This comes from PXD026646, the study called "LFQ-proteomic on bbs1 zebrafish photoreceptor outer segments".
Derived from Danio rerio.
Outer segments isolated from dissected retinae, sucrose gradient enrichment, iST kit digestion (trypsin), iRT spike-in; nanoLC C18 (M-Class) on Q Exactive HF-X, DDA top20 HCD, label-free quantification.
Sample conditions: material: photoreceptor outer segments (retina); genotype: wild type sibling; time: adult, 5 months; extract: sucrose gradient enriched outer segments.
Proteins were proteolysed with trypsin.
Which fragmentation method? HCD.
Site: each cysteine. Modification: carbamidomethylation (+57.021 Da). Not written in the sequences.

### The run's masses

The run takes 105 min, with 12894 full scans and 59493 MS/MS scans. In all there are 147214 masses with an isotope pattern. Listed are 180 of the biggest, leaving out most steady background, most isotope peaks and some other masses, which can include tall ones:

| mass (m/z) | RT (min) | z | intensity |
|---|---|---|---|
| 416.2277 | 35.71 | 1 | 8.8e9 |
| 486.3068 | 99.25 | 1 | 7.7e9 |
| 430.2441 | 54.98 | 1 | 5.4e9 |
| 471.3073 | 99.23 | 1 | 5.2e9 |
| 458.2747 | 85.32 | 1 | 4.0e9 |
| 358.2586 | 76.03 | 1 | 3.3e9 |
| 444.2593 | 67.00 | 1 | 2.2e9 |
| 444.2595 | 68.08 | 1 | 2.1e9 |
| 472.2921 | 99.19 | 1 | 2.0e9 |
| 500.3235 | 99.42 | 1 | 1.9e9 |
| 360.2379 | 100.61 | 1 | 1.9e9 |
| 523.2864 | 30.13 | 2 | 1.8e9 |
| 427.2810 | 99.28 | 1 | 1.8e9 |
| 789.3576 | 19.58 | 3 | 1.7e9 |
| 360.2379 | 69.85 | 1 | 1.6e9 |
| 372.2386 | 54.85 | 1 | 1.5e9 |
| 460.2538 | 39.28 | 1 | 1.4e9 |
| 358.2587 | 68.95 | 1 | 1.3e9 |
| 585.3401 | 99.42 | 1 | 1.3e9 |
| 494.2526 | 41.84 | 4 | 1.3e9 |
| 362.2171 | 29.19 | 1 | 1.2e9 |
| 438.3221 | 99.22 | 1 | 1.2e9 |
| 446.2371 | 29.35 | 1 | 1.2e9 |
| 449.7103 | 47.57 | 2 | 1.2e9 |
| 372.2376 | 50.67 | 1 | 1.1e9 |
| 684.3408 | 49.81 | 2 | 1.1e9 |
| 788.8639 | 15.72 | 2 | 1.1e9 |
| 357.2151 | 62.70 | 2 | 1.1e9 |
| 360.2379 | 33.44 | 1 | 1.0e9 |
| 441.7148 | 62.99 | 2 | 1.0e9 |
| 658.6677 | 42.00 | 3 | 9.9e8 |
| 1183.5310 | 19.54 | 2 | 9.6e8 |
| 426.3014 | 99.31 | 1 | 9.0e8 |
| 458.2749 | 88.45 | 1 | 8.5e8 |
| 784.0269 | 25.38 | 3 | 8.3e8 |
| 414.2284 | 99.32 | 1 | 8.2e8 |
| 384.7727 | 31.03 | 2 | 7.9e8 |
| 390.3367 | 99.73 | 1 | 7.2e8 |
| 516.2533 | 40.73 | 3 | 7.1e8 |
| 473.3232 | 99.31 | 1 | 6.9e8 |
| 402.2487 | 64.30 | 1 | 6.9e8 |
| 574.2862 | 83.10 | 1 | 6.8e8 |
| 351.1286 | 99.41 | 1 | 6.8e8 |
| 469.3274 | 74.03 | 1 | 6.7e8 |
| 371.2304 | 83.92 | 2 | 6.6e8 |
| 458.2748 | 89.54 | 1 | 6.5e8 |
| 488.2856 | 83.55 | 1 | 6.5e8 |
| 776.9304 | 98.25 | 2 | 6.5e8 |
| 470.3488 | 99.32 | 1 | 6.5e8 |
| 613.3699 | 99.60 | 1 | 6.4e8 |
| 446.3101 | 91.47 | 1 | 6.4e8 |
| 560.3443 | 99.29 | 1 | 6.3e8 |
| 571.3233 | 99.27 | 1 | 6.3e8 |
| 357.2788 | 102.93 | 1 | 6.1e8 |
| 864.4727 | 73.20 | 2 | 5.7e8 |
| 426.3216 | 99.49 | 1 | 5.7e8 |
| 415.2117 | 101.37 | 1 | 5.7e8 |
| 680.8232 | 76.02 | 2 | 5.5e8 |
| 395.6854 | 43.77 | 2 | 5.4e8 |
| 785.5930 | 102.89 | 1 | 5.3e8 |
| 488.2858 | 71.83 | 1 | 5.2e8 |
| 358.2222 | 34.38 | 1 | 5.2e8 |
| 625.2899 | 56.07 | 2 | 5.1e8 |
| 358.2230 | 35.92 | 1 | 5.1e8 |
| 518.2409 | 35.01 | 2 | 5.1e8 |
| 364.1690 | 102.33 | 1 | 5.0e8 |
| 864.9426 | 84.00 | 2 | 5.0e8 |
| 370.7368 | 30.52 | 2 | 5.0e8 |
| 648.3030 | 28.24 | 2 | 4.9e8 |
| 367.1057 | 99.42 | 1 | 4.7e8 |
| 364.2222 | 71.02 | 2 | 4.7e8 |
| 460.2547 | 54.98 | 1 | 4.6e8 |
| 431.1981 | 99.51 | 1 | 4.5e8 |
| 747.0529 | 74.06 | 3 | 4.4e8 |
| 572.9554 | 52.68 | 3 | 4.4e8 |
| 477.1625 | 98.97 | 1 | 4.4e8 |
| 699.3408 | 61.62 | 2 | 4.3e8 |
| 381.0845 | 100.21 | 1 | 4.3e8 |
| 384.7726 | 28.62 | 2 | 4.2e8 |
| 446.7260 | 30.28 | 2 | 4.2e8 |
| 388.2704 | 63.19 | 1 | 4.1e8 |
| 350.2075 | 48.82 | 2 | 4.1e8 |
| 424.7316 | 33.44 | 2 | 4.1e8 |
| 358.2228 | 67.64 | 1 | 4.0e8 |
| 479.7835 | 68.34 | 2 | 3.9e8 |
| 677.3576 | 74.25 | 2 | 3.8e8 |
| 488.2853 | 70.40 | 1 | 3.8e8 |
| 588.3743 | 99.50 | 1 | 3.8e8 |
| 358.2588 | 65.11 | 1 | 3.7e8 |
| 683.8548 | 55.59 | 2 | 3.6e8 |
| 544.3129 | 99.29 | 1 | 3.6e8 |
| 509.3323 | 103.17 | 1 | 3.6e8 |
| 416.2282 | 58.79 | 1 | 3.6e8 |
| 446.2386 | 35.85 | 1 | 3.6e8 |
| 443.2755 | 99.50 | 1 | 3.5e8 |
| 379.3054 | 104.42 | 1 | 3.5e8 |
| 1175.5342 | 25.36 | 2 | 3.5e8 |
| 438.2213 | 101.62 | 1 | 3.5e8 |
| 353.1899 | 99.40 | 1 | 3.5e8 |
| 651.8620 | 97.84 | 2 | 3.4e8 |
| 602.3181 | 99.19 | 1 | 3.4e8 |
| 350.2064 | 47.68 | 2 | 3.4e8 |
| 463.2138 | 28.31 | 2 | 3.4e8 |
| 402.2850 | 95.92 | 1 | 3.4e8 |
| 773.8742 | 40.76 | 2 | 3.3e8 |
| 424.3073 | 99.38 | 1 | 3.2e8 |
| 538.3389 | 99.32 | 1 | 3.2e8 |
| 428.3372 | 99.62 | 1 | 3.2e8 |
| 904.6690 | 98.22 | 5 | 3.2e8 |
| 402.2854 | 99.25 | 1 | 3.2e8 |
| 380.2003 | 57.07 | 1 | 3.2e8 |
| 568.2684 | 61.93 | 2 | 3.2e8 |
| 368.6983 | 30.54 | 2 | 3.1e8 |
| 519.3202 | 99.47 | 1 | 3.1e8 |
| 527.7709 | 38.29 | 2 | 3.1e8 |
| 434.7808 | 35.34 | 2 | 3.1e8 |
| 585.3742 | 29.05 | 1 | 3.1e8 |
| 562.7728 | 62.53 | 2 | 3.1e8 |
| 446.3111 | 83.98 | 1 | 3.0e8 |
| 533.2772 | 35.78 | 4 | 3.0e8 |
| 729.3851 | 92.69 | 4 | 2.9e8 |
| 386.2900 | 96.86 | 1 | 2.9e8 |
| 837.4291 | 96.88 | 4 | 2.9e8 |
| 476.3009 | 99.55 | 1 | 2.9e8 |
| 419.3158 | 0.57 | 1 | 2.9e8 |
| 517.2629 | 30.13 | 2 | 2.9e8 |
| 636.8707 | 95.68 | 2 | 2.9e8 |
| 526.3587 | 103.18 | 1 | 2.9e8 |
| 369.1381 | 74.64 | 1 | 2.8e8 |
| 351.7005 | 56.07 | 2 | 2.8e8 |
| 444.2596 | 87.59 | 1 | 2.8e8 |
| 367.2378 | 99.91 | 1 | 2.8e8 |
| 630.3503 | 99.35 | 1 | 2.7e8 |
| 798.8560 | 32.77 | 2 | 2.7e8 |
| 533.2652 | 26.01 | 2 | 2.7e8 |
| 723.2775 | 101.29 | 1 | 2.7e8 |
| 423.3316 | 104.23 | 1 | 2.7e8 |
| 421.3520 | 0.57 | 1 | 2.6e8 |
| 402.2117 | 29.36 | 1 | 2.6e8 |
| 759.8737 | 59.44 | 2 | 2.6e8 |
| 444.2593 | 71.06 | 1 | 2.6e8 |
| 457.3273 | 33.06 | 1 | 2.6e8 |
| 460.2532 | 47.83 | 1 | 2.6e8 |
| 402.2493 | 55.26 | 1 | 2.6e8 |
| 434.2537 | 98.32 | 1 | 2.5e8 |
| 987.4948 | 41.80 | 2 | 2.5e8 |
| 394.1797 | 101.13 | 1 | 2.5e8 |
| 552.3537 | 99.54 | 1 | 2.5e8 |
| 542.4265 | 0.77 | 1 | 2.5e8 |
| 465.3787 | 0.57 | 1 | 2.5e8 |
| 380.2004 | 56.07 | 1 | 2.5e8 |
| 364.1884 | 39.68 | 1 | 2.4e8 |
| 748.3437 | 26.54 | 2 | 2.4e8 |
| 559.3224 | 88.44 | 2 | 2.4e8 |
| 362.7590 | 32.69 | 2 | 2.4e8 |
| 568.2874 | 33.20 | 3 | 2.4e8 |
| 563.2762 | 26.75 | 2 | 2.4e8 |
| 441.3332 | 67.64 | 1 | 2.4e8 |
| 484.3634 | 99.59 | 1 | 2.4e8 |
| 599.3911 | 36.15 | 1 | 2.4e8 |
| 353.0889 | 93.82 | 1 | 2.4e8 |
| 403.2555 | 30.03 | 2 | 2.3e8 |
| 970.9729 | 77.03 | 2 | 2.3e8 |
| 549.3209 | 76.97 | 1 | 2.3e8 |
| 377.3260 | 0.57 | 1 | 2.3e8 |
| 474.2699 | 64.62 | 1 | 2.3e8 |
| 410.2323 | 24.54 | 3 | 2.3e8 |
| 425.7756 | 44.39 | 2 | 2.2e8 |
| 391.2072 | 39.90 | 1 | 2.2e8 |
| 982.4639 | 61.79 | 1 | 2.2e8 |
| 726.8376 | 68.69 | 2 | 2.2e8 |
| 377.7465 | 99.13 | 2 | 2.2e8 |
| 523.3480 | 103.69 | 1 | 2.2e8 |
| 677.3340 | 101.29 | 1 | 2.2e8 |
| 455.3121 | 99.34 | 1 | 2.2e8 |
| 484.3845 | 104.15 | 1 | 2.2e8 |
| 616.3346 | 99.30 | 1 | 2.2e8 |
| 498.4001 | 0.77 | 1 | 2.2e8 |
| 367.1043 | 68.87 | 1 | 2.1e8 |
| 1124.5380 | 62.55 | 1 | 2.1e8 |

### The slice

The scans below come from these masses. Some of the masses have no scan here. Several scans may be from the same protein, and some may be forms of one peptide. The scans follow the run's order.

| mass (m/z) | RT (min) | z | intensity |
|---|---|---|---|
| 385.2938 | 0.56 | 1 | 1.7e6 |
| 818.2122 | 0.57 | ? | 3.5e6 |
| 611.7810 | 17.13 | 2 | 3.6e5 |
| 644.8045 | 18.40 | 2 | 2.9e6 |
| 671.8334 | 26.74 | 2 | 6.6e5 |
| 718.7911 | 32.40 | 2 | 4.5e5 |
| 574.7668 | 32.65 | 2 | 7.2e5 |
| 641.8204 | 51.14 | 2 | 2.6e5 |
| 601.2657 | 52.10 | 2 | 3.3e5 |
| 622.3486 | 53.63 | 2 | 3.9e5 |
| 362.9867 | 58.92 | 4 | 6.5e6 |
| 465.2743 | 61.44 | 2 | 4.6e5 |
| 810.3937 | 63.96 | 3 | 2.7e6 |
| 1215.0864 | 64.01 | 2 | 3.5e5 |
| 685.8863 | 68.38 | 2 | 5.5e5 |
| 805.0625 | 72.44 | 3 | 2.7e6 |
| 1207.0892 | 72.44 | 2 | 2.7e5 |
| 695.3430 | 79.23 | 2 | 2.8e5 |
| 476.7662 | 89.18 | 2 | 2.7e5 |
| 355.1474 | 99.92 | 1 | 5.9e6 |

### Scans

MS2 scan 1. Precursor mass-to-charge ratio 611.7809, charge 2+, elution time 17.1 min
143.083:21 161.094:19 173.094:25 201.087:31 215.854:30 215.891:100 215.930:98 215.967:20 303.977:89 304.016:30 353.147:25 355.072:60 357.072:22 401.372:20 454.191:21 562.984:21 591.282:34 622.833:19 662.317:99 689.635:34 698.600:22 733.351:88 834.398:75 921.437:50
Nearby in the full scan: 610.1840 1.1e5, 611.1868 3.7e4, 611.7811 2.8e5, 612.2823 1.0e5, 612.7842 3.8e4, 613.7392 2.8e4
Leading candidate: EATSTAAEEASR
Reliability: firm, 99%
Annotated peaks:
  591.282 y5
  662.317 y6 +A
  733.351 y7 +A
  834.398 y8 +T
  921.437 y9 +S
  201.087 b2 +EA
  173.094 a2

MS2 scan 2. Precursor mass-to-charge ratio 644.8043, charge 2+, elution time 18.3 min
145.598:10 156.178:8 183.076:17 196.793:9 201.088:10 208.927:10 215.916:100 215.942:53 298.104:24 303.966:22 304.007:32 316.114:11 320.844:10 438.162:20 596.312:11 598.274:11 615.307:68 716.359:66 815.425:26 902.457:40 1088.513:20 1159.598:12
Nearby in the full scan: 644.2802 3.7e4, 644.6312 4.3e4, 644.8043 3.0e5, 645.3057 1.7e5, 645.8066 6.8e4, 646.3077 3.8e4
Leading candidate: EADASVTPDQQK
Reliability: firm, 99%
Annotated peaks:
  615.307 y5
  716.359 y6 +T
  815.425 y7 +V
  902.457 y8 +S
  1088.513 y10 +DA
  201.088 b2 +EA
  316.114 b3 +D
  598.274 y5-NH3
  183.076 b2-H2O
  298.104 b3-H2O

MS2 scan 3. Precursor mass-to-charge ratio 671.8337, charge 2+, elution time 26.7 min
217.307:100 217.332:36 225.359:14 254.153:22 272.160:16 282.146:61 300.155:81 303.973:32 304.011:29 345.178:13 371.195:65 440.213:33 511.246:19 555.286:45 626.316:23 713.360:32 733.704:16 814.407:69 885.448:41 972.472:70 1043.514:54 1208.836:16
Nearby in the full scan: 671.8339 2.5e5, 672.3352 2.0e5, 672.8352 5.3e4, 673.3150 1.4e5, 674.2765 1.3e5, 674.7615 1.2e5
Leading candidate: (ac)-ASVASATSAPSSHK
Reliability: firm, 99%
Annotated peaks:
  555.286 y5
  626.316 y6 +A
  713.360 y7 +S
  814.407 y8 +T
  1043.514 y11 +ASA
  300.155 b3 +(ac)-ASV
  371.195 b4 +A
  885.448 b10
  972.472 b11 +S
  282.146 b3-H2O
  440.213 b5-H2O
  511.246 b6-H2O
  272.160 a3
  345.178 SVAS internal

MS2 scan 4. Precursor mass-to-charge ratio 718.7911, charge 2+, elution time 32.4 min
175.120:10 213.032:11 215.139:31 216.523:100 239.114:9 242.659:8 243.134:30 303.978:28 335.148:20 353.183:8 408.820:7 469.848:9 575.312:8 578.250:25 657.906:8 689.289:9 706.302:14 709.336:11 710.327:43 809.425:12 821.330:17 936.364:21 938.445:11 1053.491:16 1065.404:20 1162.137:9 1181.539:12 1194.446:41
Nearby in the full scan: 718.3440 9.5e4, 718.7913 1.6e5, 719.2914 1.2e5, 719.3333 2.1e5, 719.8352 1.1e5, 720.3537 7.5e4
Leading candidate: IEEEDDQGWCR
Reliability: firm, 99%
Annotated peaks:
  175.120 y1 +R
  335.148 y2 +C
  578.250 y4 +GW
  706.302 y5 +Q
  821.330 y6 +D
  936.364 y7 +D
  1065.404 y8 +E
  1194.446 y9 +E
  243.134 b2 +IE
  689.289 y5-NH3
  215.139 a2

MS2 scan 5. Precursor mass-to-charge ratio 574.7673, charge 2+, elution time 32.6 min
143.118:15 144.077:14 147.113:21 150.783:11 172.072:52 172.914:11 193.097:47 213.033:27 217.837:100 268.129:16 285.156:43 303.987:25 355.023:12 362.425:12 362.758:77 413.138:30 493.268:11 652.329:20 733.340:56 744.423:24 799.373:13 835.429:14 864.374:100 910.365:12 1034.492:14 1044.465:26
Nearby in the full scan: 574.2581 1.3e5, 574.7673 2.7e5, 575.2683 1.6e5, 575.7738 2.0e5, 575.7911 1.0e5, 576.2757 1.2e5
Leading candidate: NGLMNEDVEK
Reliability: firm, 99%
Annotated peaks:
  147.113 y1 +K
  733.340 y6
  864.374 y7 +M
  1034.492 y9 +GL
  172.072 b2 +NG
  285.156 b3 +L
  268.129 b3-NH3
  144.077 a2

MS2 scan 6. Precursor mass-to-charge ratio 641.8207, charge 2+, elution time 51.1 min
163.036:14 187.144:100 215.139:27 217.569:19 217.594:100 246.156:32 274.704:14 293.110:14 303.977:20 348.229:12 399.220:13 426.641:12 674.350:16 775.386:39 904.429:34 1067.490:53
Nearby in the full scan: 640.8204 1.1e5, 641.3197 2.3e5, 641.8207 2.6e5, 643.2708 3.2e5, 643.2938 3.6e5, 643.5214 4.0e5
Leading candidate: TLYETELADAR selected as M+1
Reliability: firm, 99%
Annotated peaks:
  246.156 y2 +AR
  674.350 y6
  775.386 y7 +T
  904.429 y8 +E
  1067.490 y9 +Y
  215.139 b2 +TL
  187.144 a2
  293.110 YE internal

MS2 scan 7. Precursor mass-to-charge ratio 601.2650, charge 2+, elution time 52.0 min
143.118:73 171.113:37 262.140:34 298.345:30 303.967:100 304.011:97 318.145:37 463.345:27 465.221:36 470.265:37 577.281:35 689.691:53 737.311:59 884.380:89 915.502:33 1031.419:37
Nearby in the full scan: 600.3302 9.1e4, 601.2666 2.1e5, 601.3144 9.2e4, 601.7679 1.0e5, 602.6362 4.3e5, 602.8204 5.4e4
Leading candidate: AVM(ox)FCLSDDK
Reliability: firm, 99%
Annotated peaks:
  262.140 y2 +DK
  577.281 y5 +LSD
  737.311 y6 +C
  884.380 y7 +F
  1031.419 y8 +M(ox)
  171.113 b2 +AV
  318.145 b3 +M(ox)
  465.221 b4 +F
  143.118 a2

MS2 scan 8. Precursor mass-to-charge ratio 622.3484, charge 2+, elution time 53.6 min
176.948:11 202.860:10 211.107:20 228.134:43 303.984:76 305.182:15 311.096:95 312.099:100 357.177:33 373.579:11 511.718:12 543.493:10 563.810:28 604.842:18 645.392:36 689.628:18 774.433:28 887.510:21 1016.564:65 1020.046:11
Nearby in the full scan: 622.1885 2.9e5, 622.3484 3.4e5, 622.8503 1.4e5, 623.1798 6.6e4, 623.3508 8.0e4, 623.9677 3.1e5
Leading candidate: VQELEGGLISAK
Reliability: good, 90%
Annotated peaks:
  305.182 y3 +SAK
  645.392 y7
  774.433 y8 +E
  887.510 y9 +L
  1016.564 y10 +E
  228.134 b2 +VQ
  357.177 b3 +E
  563.810 y11-H2O(2+)
  211.107 b2-NH3

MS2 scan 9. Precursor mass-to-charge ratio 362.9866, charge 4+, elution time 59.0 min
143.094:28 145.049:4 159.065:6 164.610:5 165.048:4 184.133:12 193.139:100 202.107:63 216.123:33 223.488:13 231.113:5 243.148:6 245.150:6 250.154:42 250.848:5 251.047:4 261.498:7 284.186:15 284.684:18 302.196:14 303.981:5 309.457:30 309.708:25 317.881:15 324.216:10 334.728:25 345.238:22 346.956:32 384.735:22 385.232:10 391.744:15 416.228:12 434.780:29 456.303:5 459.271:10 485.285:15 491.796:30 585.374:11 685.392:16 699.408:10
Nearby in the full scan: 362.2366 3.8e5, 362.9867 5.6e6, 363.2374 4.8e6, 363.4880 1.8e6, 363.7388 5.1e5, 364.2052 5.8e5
Leading candidate: no confident match

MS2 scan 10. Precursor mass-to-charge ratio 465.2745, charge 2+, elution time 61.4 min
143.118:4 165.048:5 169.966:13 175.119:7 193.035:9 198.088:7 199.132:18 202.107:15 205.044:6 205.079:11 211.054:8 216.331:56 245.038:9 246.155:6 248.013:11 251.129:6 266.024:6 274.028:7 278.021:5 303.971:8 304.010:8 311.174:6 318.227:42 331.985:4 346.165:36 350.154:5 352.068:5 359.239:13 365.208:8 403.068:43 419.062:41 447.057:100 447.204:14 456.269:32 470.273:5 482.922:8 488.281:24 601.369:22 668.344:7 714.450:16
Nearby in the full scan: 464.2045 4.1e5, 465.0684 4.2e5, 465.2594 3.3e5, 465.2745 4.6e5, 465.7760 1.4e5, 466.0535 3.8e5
Leading candidate: QSILELAR
Reliability: firm, 99%
Annotated peaks:
  175.119 y1 +R
  246.155 y2 +A
  359.239 y3 +L
  488.281 y4 +E
  601.369 y5 +L
  714.450 y6 +I
  470.273 y4-H2O
  198.088 b2-H2O
  311.174 b3-H2O
  456.269 parent-H2O(2+)

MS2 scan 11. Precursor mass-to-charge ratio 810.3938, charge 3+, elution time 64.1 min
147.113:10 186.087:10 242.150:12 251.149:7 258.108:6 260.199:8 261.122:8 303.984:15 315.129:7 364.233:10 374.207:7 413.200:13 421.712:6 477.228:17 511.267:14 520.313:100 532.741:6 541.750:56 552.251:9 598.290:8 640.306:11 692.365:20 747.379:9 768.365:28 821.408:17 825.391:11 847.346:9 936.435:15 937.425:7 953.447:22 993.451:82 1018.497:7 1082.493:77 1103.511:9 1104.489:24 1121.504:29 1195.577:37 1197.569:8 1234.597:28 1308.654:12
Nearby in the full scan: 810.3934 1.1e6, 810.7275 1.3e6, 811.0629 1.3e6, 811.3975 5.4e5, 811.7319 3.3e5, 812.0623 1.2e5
Leading candidate: HIIM(ox)EQGQEILQGDEGDPYLK
Reliability: firm, 99%
Annotated peaks:
  147.113 y1 +K
  260.199 y2 +L
  520.313 y4 +PY
  692.365 y6 +GD
  821.408 y7 +E
  936.435 y8 +D
  993.451 y9 +G
  1121.504 y10 +Q
  1234.597 y11 +L
  251.149 b2 +HI
  364.233 b3 +I
  511.267 b4 +M(ox)
  640.306 b5 +E
  768.365 b6 +Q
  825.391 b7 +G
  413.200 b7(2+)
  953.447 b8 +Q
  477.228 b8(2+)
  1082.493 b9 +E
  541.750 b9(2+)
  1195.577 b10 +I
  598.290 b10(2+)
  1308.654 b11 +L
  747.379 b13(2+) +QG
  1103.511 y10-H2O
  1104.489 y10-NH3
  552.251 y10-H2O(2+)
  1018.497 b9-CH4SO
  532.741 b9-H2O(2+)
  186.087 QG internal
  242.150 LQ internal
  258.108 EQ internal
  261.122 PY internal
  315.129 EQG internal
  374.207 IIM(ox) internal

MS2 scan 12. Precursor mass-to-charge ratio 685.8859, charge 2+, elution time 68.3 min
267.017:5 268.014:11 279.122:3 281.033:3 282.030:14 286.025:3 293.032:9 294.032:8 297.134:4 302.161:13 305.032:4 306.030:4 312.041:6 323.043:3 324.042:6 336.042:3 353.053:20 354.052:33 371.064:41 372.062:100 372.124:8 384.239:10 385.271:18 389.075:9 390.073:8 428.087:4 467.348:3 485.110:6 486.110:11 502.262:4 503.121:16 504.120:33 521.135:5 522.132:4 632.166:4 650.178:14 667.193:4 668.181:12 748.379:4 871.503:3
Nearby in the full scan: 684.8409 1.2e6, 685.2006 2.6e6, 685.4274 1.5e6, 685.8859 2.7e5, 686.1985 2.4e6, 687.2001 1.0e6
Leading candidate: VESLAGQLANLQK
Reliability: tentative, 60%
Annotated peaks:
  871.503 y8

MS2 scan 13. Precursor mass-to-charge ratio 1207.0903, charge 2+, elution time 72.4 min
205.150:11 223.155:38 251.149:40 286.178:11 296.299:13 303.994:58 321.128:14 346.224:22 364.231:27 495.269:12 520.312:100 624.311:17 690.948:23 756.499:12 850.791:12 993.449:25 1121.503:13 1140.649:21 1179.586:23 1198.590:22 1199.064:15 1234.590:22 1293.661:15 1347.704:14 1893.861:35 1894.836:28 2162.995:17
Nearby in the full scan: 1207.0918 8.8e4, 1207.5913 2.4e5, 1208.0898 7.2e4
Compared with scan 11, this peptide measures about 15.99 Da lighter. The peaks in common include scan 11's b2, b3, y4, y9, y10 and y11. Shifted by that mass: that scan's b4 to 495.269, b5 to 624.311, b10 to 1179.586.
Leading candidate: HIIMEQGQEILQGDEGDPYLK
Reliability: good, 90%
Annotated peaks:
  520.312 y4
  993.449 y9
  1121.503 y10 +Q
  1234.590 y11 +L
  1347.704 y12 +I
  2162.995 y19
  251.149 b2 +HI
  364.231 b3 +I
  495.269 b4 +M
  624.311 b5 +E
  1179.586 b10
  1893.861 b17
  346.224 b3-H2O
  223.155 a2
  1198.590 parent-NH3(2+)

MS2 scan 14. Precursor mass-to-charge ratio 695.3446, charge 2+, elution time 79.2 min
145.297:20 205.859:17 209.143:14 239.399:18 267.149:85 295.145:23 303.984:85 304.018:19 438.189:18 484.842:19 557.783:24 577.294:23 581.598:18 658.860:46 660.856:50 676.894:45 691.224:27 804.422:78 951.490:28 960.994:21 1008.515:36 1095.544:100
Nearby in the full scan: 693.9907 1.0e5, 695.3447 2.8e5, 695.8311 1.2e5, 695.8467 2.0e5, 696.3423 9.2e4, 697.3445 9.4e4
Leading candidate: FFSGFGGLTETAR
Reliability: good, 90%
Annotated peaks:
  577.294 y5
  804.422 y8 +GGL
  951.490 y9 +F
  1008.515 y10 +G
  1095.544 y11 +S
  295.145 b2 +FF
  267.149 a2

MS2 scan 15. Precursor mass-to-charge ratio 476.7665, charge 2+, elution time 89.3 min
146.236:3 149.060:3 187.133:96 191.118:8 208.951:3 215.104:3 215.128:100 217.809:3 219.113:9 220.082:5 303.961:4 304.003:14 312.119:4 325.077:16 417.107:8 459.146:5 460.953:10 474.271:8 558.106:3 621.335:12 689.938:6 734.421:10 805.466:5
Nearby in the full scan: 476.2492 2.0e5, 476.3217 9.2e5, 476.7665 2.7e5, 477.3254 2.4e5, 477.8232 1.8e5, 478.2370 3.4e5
Leading candidate: FALFEIGR
Reliability: firm, 99%
Annotated peaks:
  474.271 y4
  621.335 y5 +F
  734.421 y6 +L
  805.466 y7 +A
  219.113 b2 +FA
  191.118 a2

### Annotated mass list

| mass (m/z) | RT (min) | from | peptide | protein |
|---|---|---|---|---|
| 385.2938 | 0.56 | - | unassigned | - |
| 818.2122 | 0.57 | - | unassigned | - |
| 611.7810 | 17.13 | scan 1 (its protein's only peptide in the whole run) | EATSTAAEEASR | si:ch211-59p23.1 (rests on one peptide) |
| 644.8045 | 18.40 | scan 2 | EADASVTPDQQK | pacsin1a |
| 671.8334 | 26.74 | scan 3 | (ac)-ASVASATSAPSSHK | bcat1 |
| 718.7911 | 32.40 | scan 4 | IEEEDDQGWCR | pacsin1a |
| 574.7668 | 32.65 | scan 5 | NGLMNEDVEK | pacsin1a |
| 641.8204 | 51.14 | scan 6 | TLYETELADAR selected as M+1 | lmnb1 |
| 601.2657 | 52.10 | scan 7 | AVM(ox)FCLSDDK | cfl1 |
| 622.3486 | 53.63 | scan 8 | VQELEGGLISAK | lmnb1 |
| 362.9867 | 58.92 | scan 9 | unassigned | - |
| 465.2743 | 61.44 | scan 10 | QSILELAR | bcat1 |
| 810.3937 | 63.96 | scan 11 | HIIM(ox)EQGQEILQGDEGDPYLK | cfl1 |
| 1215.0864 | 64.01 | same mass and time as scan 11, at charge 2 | HIIM(ox)EQGQEILQGDEGDPYLK | cfl1 |
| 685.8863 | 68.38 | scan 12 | VESLAGQLANLQK (uncertain) | lmnb1, if the peptide is right |
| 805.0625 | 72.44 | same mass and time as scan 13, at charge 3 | HIIMEQGQEILQGDEGDPYLK | cfl1 |
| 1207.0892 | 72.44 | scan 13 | HIIMEQGQEILQGDEGDPYLK | cfl1 |
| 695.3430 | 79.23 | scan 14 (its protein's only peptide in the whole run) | FFSGFGGLTETAR | pclob (rests on one peptide) |
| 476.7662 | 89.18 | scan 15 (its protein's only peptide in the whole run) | FALFEIGR | ahsg2 (rests on one peptide) |
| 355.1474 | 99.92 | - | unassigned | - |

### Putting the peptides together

- Scans 2, 4 and 5: 3 peptides of Protein kinase C and casein kinase substrate in neurons protein 1a isoform X1 (pacsin1a, A0A8M2B8T7). These scans cover residues 102-111, 173-184 and 409-419 of its 438 residues.
- Scans 3 and 10: 2 peptides of Branched-chain-amino-acid aminotransferase (bcat1, Q6PC10). These scans cover residues 2-15 and 292-299 of its 385 residues.
- Scans 6 and 8: 2 peptides of Lamin-B1 isoform X1 (lmnb1, A0AC58GIK1). These scans cover residues 81-91 and 171-182 of its 588 residues. Scan 12 may belong here too.
- Scans 7, 11 and 13: 2 peptides of Cofilin-1 (cfl1, Q6TH32). These scans cover residues 36-45 and 47-67 of its 165 residues.